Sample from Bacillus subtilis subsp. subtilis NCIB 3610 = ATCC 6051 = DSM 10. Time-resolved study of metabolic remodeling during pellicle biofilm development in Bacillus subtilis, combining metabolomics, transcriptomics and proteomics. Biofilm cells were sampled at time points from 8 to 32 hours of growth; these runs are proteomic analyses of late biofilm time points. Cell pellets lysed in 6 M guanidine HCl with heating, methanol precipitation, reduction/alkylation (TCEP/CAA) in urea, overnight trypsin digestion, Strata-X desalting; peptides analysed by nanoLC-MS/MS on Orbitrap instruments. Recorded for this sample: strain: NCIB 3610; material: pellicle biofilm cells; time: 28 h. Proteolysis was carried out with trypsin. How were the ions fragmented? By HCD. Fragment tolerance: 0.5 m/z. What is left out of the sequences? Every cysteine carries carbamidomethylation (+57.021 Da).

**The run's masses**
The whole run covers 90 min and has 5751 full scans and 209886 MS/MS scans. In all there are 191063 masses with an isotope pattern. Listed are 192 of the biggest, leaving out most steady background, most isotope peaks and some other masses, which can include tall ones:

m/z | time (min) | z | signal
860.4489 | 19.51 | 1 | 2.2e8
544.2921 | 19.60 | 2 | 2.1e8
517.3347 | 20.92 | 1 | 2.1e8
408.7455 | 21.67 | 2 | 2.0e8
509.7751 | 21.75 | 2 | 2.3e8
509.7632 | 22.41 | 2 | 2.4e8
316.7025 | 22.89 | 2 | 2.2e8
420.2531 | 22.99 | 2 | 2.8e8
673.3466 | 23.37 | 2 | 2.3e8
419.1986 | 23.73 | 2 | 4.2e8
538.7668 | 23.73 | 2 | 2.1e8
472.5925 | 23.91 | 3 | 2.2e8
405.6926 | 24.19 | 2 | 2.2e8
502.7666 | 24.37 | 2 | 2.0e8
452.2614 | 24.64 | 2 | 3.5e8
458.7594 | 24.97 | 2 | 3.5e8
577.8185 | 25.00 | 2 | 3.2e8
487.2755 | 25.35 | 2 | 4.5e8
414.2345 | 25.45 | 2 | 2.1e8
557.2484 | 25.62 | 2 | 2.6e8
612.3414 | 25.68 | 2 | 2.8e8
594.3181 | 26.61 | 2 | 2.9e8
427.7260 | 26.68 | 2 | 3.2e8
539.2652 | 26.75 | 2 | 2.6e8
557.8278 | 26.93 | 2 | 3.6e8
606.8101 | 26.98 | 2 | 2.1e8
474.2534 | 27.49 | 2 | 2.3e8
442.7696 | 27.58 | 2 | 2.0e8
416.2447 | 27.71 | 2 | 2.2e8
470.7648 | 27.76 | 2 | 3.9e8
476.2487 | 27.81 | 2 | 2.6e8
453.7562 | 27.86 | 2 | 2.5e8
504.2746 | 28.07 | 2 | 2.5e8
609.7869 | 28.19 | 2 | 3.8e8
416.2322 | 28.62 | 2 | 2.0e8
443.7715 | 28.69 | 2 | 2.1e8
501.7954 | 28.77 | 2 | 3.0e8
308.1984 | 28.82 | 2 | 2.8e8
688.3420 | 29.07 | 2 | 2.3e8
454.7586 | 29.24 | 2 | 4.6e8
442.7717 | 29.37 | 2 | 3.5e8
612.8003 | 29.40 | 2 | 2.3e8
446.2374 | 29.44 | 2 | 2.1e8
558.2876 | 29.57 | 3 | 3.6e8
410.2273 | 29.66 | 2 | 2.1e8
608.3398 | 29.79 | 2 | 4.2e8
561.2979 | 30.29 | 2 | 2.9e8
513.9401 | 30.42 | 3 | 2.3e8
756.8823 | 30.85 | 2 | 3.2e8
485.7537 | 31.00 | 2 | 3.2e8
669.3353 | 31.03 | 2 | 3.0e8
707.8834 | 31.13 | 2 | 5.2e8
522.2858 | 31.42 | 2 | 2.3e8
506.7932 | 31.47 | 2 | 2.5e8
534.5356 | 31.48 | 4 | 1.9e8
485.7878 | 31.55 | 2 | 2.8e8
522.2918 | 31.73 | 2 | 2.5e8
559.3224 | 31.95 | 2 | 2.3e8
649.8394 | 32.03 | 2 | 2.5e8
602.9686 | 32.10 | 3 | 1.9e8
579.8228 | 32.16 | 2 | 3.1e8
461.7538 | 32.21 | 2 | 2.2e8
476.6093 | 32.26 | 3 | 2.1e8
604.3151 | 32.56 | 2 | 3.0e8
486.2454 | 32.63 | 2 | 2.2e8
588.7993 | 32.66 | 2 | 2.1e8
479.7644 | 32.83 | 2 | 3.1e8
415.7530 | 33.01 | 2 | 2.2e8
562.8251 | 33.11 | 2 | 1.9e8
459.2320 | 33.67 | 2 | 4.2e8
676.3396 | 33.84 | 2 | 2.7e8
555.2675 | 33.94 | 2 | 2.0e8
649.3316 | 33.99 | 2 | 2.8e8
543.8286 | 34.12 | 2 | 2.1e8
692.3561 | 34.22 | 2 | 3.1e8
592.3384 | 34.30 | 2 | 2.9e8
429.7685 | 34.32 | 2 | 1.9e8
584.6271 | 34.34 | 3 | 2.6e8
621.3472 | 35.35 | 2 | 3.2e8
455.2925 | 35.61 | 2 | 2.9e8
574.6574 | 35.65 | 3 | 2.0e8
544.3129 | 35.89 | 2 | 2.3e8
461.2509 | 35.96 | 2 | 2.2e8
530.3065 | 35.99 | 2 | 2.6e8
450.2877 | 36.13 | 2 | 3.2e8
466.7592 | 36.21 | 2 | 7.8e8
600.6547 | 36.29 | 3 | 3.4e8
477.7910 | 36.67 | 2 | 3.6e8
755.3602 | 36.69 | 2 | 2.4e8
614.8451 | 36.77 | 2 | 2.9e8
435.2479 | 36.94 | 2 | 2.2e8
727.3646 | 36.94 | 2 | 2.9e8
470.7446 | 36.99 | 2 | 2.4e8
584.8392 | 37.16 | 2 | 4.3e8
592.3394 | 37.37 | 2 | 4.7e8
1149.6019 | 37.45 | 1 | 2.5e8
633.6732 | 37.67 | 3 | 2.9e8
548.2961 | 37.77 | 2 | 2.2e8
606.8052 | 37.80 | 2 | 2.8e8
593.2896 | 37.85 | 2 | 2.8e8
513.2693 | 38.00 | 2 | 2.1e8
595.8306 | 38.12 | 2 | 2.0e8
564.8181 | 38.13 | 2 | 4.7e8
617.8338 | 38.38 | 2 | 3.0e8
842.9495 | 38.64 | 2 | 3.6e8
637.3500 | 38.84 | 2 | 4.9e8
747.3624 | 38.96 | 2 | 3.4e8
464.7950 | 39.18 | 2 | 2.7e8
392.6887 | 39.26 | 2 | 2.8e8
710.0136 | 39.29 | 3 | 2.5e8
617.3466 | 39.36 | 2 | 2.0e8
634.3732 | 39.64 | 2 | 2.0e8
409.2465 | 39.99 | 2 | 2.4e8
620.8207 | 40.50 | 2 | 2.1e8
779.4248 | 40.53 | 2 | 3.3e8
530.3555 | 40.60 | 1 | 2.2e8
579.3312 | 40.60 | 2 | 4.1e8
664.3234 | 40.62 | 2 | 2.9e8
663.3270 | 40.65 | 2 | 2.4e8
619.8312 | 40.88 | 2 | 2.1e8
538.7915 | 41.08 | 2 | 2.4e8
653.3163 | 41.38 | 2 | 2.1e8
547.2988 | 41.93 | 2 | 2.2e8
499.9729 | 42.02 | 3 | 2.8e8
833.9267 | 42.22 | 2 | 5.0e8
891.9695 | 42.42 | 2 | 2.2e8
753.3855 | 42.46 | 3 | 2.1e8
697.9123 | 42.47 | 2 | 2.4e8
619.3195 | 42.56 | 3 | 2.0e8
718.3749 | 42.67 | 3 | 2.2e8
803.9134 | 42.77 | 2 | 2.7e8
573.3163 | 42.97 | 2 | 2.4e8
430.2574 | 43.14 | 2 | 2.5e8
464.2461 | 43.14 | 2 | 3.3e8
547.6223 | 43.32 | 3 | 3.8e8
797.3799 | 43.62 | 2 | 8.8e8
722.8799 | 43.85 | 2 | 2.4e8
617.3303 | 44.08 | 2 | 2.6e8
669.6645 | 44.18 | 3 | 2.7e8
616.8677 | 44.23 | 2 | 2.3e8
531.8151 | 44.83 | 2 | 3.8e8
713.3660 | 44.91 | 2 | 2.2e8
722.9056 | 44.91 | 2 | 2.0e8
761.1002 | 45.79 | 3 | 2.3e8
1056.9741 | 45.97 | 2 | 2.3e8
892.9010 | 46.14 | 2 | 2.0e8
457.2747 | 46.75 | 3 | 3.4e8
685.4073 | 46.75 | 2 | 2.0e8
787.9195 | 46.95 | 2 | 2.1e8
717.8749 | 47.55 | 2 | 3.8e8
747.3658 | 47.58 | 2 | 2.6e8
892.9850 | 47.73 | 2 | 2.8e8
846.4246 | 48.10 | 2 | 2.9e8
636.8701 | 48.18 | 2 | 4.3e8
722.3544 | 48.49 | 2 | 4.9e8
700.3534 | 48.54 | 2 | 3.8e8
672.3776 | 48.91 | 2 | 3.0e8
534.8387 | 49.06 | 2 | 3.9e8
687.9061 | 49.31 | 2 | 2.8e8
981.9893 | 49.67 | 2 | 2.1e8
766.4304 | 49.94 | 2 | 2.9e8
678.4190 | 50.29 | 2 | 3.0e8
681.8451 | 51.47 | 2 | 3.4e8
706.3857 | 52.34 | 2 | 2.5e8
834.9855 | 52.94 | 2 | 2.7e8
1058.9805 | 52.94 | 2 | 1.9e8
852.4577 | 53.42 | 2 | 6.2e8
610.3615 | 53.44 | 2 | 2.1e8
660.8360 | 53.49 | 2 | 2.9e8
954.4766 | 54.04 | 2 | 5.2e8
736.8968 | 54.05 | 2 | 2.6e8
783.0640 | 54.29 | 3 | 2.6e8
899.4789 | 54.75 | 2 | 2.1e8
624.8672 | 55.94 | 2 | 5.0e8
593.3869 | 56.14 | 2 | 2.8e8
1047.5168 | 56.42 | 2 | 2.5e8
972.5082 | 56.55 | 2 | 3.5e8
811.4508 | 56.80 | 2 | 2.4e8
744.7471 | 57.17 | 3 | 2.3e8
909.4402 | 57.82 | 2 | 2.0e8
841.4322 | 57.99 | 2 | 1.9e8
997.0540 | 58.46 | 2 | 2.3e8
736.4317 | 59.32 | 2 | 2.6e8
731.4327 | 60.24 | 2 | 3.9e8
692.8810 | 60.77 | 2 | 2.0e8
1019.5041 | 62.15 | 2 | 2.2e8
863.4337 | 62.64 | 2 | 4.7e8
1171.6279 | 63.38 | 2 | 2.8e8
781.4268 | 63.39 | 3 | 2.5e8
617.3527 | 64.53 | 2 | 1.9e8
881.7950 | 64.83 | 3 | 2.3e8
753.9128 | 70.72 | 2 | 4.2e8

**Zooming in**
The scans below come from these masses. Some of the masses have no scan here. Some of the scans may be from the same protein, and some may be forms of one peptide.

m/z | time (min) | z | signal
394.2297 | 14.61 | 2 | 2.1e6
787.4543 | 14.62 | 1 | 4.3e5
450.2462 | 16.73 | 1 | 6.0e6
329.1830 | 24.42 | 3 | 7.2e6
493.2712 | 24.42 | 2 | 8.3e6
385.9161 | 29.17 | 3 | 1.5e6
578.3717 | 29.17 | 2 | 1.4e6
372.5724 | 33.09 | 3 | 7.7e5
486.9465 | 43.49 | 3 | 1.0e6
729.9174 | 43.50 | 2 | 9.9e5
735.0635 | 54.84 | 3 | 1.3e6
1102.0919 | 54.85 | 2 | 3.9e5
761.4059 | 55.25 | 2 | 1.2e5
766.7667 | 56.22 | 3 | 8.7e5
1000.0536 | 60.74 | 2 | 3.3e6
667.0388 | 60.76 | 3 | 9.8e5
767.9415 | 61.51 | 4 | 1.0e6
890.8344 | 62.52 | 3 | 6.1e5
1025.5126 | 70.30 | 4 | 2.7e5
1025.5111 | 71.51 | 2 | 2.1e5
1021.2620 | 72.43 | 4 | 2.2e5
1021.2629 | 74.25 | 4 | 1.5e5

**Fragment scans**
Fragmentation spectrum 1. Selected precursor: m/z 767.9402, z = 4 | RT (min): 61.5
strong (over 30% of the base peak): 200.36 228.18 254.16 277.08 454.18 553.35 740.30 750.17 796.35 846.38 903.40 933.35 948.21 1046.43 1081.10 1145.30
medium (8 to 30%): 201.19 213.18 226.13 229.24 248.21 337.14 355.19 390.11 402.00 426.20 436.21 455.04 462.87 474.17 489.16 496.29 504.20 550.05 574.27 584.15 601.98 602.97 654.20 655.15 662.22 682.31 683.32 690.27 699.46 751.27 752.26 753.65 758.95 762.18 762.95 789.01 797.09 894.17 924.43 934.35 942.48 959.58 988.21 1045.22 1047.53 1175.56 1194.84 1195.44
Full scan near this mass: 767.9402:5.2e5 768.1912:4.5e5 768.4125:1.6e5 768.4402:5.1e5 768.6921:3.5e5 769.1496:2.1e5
Peak assignments:
248.21 → y2 +TK
474.17 → y4 +LI
846.38 → y14++
959.58 → y16++ +IN
988.21 → y17++ +G
1045.22 → y18++ +N
1081.10 → y19++ +A
1145.30 → y20++ +E
1194.84 → y21++ +V
948.21 → y26+++
228.18 → b2 +NI
690.27 → b14++
796.35 → b16++ or y13++
894.17 → b18-H2O++ or y15-H2O++
903.40 → y15++ or b18++
Best candidate: NIPGVTVVEANGINVLDVVNHEK(+70.04)LLITK [uncertain]; else NIPGVTVVEANGINVLDVVNHEKLLITK(+70.04) [outside chance]
The doubt is over which residue is modified.

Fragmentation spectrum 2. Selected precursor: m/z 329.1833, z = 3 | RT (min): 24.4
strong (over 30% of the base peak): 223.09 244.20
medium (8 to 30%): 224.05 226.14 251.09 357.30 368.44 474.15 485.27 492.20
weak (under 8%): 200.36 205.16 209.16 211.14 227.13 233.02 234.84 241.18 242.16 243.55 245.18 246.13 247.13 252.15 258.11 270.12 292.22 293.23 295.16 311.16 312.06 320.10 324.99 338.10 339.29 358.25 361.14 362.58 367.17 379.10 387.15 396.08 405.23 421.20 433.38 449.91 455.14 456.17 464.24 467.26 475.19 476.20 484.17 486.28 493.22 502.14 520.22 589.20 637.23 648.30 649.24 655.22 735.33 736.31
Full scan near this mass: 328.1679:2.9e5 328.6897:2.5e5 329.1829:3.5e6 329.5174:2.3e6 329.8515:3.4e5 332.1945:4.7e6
Peak assignments:
244.20 → y2 +PK
357.30 → y3 +L
485.27 → y4 +K
648.30 → y5 +Y
735.33 → y6 +S
368.44 → y6++
449.91 → y7++ +Y
338.10 → b3 +SYS
226.14 → y2-H2O
320.10 → b3-H2O
223.09 → a2
251.09 → b2 or b4++
358.25 → y3 iso1
486.28 → y4 iso1
649.24 → y5 iso1
736.31 → y6 iso1
Best candidate: SYSYKLPK [secure]

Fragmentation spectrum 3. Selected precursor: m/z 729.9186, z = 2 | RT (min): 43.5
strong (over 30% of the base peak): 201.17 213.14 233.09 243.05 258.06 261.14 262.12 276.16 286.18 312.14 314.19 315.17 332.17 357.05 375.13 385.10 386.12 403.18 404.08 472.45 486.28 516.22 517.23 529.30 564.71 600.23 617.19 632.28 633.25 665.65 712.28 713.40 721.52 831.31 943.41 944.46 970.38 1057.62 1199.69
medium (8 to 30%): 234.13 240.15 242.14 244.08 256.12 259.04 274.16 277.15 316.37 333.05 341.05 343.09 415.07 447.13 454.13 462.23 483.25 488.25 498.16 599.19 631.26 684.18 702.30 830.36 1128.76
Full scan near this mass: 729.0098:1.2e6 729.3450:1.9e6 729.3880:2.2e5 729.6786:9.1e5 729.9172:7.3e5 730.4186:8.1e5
Peak assignments:
276.16 → y2 +EK
462.23 → y4 +SV
632.28 → y6 +GL
830.36 → y7 +K(+70.04)
472.45 → y8++ +L
665.65 → y12++
261.14 → b2 +EM
332.17 → b3 +A
403.18 → b4 +A
516.22 → b5 +I
243.05 → b2-H2O
498.16 → b5-H2O
233.09 → a2
488.25 → a5
375.13 → y3 or a4
Best candidate: EMAAILK(+70.04)GLSVEK [outside chance]

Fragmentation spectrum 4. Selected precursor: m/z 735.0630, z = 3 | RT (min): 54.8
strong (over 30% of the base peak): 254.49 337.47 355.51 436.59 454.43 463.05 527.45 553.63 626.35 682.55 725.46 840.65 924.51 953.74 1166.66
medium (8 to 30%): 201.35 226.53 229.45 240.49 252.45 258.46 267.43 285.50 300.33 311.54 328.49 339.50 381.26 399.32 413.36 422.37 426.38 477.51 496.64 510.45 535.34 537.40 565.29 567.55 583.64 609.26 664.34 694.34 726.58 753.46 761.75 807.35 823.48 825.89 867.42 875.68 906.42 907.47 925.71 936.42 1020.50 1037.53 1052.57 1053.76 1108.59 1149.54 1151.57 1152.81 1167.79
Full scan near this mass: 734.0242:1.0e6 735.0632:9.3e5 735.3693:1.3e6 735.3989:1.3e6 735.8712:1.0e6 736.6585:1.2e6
Peak assignments:
413.36 → y3 +HEK
527.45 → y4 +N
725.46 → y6 +VV
840.65 → y7 +D
953.74 → y8 +L
477.51 → y8++
1052.57 → y9 +V
1166.66 → y10 +N
761.75 → y14++
875.68 → y16++ +VE
254.49 → b3 +PGV
355.51 → b4 +T
454.43 → b5 +V
553.63 → b6 +V
753.46 → b8 +EA
924.51 → b10 +NG
463.05 → b10++
1037.53 → b11 +I
1151.57 → b12 +N
823.48 → y7-NH3
567.55 → b12-H2O++
510.45 → y4-NH3 or b11-H2O++
682.55 → b7 or b14++
867.42 → b9 or y16-NH3++
726.58 → y6 iso1
925.71 → b10 iso1
1167.79 → y10 iso1
Best candidate: PGVTVVEANGINVLDVVNHEK [secure]

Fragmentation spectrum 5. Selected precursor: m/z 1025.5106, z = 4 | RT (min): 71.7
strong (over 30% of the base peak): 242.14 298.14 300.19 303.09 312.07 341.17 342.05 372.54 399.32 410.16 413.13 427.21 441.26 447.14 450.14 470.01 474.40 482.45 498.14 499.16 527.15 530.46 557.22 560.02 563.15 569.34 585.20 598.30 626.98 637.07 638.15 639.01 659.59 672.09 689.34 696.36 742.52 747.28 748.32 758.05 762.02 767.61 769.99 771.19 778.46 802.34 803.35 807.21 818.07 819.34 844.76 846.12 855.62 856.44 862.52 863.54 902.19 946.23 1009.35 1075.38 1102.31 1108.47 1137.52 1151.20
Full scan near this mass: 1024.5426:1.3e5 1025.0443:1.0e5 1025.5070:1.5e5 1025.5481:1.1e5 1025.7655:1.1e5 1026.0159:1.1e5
Peak assignments:
303.09 → y2 +QR
450.14 → y3 +M(+15.99)
563.15 → y4 +L
747.28 → y6 +AI
862.52 → y7 +D
1009.35 → y8 +F
1108.47 → y9 +V
447.14 → b4
689.34 → b6 +NQ
Best candidate: VALYNQNGSTAGDIELNASVFGIEPNESVVFDAILM(+15.99)QR via the M+1 peak [favoured]; else VALYNQN(+0.98)GSTAGDIELNASVFGIEPNESVVFDAILM(+15.99)QR [outside chance]
Either deamidation, or the instrument picked a heavier isotope.

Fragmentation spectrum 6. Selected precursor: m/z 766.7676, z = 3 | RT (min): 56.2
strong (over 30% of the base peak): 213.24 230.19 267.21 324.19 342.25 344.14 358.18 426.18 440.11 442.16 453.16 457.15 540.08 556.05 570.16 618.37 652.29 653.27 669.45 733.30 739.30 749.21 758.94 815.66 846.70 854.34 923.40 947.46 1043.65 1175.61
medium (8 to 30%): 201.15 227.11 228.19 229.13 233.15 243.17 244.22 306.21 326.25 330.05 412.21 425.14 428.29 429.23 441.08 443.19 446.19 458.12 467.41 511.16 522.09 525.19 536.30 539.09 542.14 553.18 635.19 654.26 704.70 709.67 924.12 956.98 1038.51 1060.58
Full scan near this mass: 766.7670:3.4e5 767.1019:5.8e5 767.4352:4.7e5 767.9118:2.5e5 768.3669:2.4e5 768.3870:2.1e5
Peak assignments:
446.19 → y3 +K(+70.04)TK
618.37 → y5 +TA
733.30 → y6 +D
846.70 → y7 +L
947.46 → y8 +T
1060.58 → y9 +L
1175.61 → y10 +D
653.27 → y11++ +E
709.67 → y12++ +L
758.94 → y13++ +V
815.66 → y14++ +I
1043.65 → y18++
213.24 → b2 +VI
442.16 → b4 +DN
556.05 → b5 +N
669.45 → b6 +I
428.29 → y3-H2O
429.23 → y3-NH3
425.14 → b4-NH3
443.19 → b4 iso1
Best candidate: VIDNNIIVLEDLTLDTAK(+70.04)TK [favoured]; else VIDNNIIVLEDLTLDTAKTK(+70.04) [outside chance]
The doubt is over which residue is modified.

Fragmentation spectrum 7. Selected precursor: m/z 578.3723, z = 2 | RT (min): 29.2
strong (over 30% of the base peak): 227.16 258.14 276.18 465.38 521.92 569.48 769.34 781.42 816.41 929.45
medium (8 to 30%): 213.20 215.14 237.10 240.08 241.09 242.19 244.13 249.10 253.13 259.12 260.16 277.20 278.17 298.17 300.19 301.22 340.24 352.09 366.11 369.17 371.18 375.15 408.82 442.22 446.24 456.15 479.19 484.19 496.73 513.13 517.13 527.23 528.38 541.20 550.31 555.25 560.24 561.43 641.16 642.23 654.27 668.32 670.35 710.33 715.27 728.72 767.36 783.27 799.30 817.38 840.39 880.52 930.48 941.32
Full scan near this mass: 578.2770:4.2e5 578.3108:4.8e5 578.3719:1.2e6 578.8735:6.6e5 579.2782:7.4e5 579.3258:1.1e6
Peak assignments:
276.18 → y2 +EK
375.15 → y3 +V
446.24 → y4 +A
517.13 → y5 +A
715.27 → y6 +K(+70.04)
816.41 → y7 +T
408.82 → y7++
929.45 → y8 +I
465.38 → y8++
521.92 → y9++ +L
227.16 → b2 +LL
340.24 → b3 +I
710.33 → b6 +TK(+70.04)A
781.42 → b7 +A
880.52 → b8 +V
569.48 → precursor-H2O++
817.38 → y7 iso1
930.48 → y8 iso1
Best candidate: LLITK(+70.04)AAVEK [probable]

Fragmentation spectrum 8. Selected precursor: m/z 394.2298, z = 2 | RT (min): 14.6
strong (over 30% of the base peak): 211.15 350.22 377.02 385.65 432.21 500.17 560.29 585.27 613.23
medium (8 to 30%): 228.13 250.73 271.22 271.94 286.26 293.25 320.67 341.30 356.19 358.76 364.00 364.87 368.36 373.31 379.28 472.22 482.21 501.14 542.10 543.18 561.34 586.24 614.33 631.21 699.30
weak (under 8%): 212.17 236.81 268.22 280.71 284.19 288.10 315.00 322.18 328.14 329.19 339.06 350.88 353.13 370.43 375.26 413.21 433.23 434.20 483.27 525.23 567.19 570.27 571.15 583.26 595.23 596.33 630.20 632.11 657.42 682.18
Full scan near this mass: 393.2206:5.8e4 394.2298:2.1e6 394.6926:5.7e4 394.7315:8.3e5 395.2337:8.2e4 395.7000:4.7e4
Peak assignments:
288.10 → y2 +IR
375.26 → y3 +S
432.21 → y4 +G
560.29 → y5 +Q
358.76 → y6++ +R
228.13 → b2 +AR
356.19 → b3 +Q
413.21 → b4 +G
500.17 → b5 +S
250.73 → b5++
613.23 → b6 +I
211.15 → b2-NH3
339.06 → b3-NH3
482.21 → b5-H2O
595.23 → b6-H2O
328.14 → a3
472.22 → a5
385.65 → precursor-H2O++
433.23 → y4 iso1
501.14 → b5 iso1
561.34 → y5 iso1
614.33 → b6 iso1
Best candidate: ARQGSIR [secure]

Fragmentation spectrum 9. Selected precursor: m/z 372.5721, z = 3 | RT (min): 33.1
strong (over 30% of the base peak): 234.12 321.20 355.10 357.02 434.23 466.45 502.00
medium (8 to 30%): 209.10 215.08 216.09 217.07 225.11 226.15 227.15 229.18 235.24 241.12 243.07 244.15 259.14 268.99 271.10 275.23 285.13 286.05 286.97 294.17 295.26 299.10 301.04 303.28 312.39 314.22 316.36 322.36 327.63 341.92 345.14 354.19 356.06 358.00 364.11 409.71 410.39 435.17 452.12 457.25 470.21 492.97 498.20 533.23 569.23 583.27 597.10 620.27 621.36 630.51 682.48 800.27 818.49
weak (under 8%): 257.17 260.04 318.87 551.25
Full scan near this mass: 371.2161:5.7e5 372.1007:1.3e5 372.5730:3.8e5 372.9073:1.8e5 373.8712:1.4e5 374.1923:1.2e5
Peak assignments:
234.12 → y2 +SK
321.20 → y3 +S
434.23 → y4 +L
533.23 → y5 +V
620.27 → y6 +S
818.49 → y7 +K(+70.04)
409.71 → y7++
466.45 → y8++ +I
502.00 → y9++ +A
583.27 → b5
682.48 → b6 +V
341.92 → b6++
216.09 → y2-H2O
435.17 → y4 iso1
621.36 → y6 iso1
Best candidate: LAIK(+70.04)SVLSSK [probable]

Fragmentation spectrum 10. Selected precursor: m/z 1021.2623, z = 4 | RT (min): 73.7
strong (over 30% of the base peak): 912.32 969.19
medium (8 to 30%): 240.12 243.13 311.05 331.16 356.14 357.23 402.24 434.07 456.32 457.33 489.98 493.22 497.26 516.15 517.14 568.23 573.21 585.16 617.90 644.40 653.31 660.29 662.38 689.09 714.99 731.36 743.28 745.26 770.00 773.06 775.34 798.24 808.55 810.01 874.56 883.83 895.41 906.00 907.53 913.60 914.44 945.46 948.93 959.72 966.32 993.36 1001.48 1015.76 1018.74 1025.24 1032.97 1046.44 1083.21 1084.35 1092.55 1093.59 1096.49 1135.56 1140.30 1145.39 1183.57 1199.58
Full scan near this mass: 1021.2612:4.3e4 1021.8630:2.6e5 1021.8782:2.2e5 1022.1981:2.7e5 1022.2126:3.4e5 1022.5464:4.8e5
Peak assignments:
434.07 → y3 +MQR
660.29 → y5 +IL
731.36 → y6 +A
993.36 → y8 +FD
1092.55 → y9 +V
874.56 → y15++
959.72 → y17++ or b19++
1093.59 → y9 iso1
Best candidate: VALYNQNGSTAGDIELNASVFGIEPNESVVFDAILMQR [probable]

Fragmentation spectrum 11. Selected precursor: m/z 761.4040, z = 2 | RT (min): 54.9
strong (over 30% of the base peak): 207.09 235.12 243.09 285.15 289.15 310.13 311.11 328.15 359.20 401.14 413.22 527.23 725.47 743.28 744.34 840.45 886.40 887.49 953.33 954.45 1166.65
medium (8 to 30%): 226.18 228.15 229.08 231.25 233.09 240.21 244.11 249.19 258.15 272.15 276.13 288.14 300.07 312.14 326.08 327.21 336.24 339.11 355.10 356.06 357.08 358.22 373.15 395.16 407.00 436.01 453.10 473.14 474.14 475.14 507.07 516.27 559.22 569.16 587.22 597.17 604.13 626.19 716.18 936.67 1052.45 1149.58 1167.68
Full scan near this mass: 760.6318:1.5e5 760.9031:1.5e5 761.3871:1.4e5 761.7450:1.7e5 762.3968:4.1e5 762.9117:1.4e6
Relative to scan 4, this peptide measures about 681.37 Da lighter. Shared peaks include that scan's y3, y4, y6, y7, y8, y9 and y10. Moved by the same mass: that scan's b10 to 243.09 (b3 here), b11 to 356.06 (b4 here).
Peak assignments:
276.13 → y2 +EK
413.22 → y3 +H
527.23 → y4 +N
626.19 → y5 +V
725.47 → y6 +V
840.45 → y7 +D
953.33 → y8 +L
1052.45 → y9 +V
1166.65 → y10 +N
243.09 → b3 +ANG
356.06 → b4 +I
569.16 → b6 +NV
258.15 → y2-H2O
1149.58 → y10-NH3
226.18 → b3-NH3
339.11 → b4-NH3
328.15 → a4
954.45 → y8 iso1
1167.68 → y10 iso1
Best candidate: ANGINVLDVVNHEK [secure]

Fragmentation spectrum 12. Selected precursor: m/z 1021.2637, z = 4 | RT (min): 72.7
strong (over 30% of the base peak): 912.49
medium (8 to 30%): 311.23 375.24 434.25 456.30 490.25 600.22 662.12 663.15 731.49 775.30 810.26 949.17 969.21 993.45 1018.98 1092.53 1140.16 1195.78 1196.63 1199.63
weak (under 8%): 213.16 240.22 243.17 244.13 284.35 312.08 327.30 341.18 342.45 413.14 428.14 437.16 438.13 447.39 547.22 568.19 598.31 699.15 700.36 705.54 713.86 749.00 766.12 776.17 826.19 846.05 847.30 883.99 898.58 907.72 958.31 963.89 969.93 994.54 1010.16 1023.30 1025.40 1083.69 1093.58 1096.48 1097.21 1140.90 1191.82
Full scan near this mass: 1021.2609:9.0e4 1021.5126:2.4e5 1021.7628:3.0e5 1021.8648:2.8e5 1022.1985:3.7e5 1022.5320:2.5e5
The same precursor as scan 10. The peaks in common include that scan's y3, y6, y8 and y9.
Peak assignments:
434.25 → y3 +MQR
547.22 → y4 +L
731.49 → y6 +AI
993.45 → y8 +FD
1092.53 → y9 +V
1191.82 → y10 +V
810.26 → y14++
284.35 → b3 +VAL
447.39 → b4 +Y
994.54 → y8 iso1
1093.58 → y9 iso1
Best candidate: VALYNQNGSTAGDIELNASVFGIEPNESVVFDAILMQR [probable]

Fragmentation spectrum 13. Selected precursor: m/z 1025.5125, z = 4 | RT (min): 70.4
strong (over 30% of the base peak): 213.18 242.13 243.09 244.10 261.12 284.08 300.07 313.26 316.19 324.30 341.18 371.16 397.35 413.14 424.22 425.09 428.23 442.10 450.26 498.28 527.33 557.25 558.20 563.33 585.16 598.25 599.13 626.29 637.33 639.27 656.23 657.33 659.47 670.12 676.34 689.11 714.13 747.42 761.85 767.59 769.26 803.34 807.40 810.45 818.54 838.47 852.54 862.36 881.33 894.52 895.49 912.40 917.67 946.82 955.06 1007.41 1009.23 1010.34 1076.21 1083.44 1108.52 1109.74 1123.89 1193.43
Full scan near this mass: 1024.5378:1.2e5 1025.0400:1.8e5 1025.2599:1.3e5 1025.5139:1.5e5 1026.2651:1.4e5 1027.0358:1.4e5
Peak assignments:
450.26 → y3 +M(+15.99)QR
563.33 → y4 +L
676.34 → y5 +I
747.42 → y6 +A
862.36 → y7 +D
1108.52 → y9 +VF
284.08 → b3 +VAL
803.34 → b7
1083.44 → b21++
Best candidate: VALYNQNGSTAGDIELNASVFGIEPNESVVFDAILM(+15.99)QR via the M+1 peak [favoured]; else VALYNQN(+0.98)GSTAGDIELNASVFGIEPNESVVFDAILM(+15.99)QR [outside chance]; else VALYNQNGSTAGDIELNASVFGIEPN(+0.98)ESVVFDAILM(+15.99)QR [outside chance]
Either deamidation, or the instrument picked a heavier isotope.

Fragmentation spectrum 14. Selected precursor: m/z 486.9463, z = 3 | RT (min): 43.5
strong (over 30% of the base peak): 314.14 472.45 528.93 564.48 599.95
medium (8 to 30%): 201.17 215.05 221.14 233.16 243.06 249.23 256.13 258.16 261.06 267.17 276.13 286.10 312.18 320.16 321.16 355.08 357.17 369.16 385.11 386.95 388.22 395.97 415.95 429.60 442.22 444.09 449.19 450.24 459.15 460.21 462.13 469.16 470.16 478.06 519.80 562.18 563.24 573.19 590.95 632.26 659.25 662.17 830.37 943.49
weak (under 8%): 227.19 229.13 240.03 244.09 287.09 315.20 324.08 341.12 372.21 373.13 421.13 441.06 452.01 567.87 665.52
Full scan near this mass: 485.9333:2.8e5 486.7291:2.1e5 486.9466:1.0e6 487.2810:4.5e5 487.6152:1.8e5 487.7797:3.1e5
Peak assignments:
276.13 → y2 +EK
462.13 → y4 +SV
632.26 → y6 +GL
830.37 → y7 +K(+70.04)
415.95 → y7++
943.49 → y8 +L
472.45 → y8++
528.93 → y9++ +I
564.48 → y10++ +A
599.95 → y11++ +A
665.52 → y12++ +M
261.06 → b2 +EM
258.16 → y2-H2O
357.17 → y3-H2O
243.06 → b2-H2O
314.14 → b3-H2O
385.11 → b4-H2O
233.16 → a2
Best candidate: EMAAILK(+70.04)GLSVEK [uncertain]

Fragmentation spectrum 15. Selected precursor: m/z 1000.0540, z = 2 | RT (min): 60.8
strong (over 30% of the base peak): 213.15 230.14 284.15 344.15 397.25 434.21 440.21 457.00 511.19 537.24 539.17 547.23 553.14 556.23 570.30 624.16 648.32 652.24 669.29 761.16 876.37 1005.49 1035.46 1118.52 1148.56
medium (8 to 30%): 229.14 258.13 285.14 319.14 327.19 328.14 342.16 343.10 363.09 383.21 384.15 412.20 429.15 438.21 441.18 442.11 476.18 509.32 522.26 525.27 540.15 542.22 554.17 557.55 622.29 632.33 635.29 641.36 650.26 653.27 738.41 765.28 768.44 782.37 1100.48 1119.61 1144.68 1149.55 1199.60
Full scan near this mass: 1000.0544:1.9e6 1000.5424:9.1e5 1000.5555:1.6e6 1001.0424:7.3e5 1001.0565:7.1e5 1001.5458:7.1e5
Peak assignments:
319.14 → y3 +TAK
434.21 → y4 +D
547.23 → y5 +L
648.32 → y6 +T
876.37 → y8 +DL
1005.49 → y9 +E
1118.52 → y10 +L
213.15 → b2 +VI
328.14 → b3 +D
556.23 → b5 +NN
669.29 → b6 +I
782.37 → b7 +I
1100.48 → y10-H2O
1199.60 → y11-H2O
539.17 → b5-NH3
652.24 → b6-NH3
765.28 → b7-NH3
641.36 → a6
540.15 → b5-NH3 iso1
653.27 → b6-NH3 iso1
1119.61 → y10 iso1
Best candidate: VIDNNIIVLEDLTLDTAK [secure]

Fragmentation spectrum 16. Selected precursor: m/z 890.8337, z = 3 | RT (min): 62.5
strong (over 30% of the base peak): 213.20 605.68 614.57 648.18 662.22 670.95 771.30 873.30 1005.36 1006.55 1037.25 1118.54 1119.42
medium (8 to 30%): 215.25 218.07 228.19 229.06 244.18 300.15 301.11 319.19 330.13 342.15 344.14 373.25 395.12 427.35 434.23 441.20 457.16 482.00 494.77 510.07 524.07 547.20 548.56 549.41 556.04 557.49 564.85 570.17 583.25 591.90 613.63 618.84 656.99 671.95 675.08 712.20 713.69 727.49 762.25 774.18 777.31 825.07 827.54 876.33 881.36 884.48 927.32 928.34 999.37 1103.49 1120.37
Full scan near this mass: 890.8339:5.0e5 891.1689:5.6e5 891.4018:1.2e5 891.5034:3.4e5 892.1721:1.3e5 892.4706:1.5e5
Relative to scan 15, the neutral mass is about 671.39 Da heavier. Recurring here: scan 15's y3, y4, y5, y6, y8, y9 and y10. Shifted by that mass: scan 15's b2 to 884.48 (b8 here), b3 to 999.37 (b9 here).
Peak assignments:
218.07 → y2 +AK
319.19 → y3 +T
434.23 → y4 +D
547.20 → y5 +L
648.18 → y6 +T
876.33 → y8 +DL
1005.36 → y9 +E
1118.54 → y10 +L
762.25 → y20+++
300.15 → b3 +SVL
771.30 → b7
884.48 → b8 +I
999.37 → b9 +D
557.49 → b10++ +N
614.57 → b11++ +N
670.95 → b12++ +I
727.49 → b13++ +I
777.31 → b14++ +V
301.11 → y3-H2O
Best candidate: SVLSSK(+70.04)VIDNNIIVLEDLTLDTAK [favoured]

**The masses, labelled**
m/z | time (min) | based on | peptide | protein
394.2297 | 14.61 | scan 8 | ARQGSIR | rplD
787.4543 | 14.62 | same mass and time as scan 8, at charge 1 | ARQGSIR | rplD
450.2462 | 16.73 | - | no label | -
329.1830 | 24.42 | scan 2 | SYSYKLPK | rplD
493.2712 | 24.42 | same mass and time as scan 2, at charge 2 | SYSYKLPK | rplD
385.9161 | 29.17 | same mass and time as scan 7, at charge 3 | LLITK(+70.04)AAVEK | rplD
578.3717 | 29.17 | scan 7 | LLITK(+70.04)AAVEK | rplD
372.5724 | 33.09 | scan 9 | LAIK(+70.04)SVLSSK | rplD
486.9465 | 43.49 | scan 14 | EMAAILK(+70.04)GLSVEK (uncertain) | rplD, if the peptide is right
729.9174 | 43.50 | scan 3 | EMAAILK(+70.04)GLSVEK (only a guess) | rplD, if the peptide is right
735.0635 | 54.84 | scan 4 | PGVTVVEANGINVLDVVNHEK | rplD
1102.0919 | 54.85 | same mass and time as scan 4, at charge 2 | PGVTVVEANGINVLDVVNHEK | rplD
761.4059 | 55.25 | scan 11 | ANGINVLDVVNHEK | rplD
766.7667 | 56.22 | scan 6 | VIDNNIIVLEDLTLDTAK(+70.04)TK (site uncertain) | rplD
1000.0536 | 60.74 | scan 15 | VIDNNIIVLEDLTLDTAK | rplD
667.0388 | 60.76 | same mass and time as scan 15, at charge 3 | VIDNNIIVLEDLTLDTAK | rplD
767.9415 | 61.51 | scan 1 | NIPGVTVVEANGINVLDVVNHEK(+70.04)LLITK (uncertain) | rplD, if the peptide is right
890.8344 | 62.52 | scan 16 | SVLSSK(+70.04)VIDNNIIVLEDLTLDTAK (uncertain) | rplD, if the peptide is right
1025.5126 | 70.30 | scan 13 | VALYNQNGSTAGDIELNASVFGIEPNESVVFDAILM(+15.99)QR via the M+1 peak (uncertain) | rplD
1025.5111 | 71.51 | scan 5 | VALYNQNGSTAGDIELNASVFGIEPNESVVFDAILM(+15.99)QR via the M+1 peak (uncertain) | rplD, if the peptide is right
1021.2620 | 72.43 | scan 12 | VALYNQNGSTAGDIELNASVFGIEPNESVVFDAILMQR | rplD
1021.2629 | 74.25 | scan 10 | VALYNQNGSTAGDIELNASVFGIEPNESVVFDAILMQR | rplD

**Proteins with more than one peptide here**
- Scans 2, 4, 6, 7, 8, 9, 10, 11, 12, 13 and 15: 9 peptides of Large ribosomal subunit protein uL4 (rplD, P42921). These scans cover residues 4-41, 73-79, 96-103, 108-137 and 171-201 of its 207 residues. Scans 1, 3, 5, 14 and 16 may belong here too.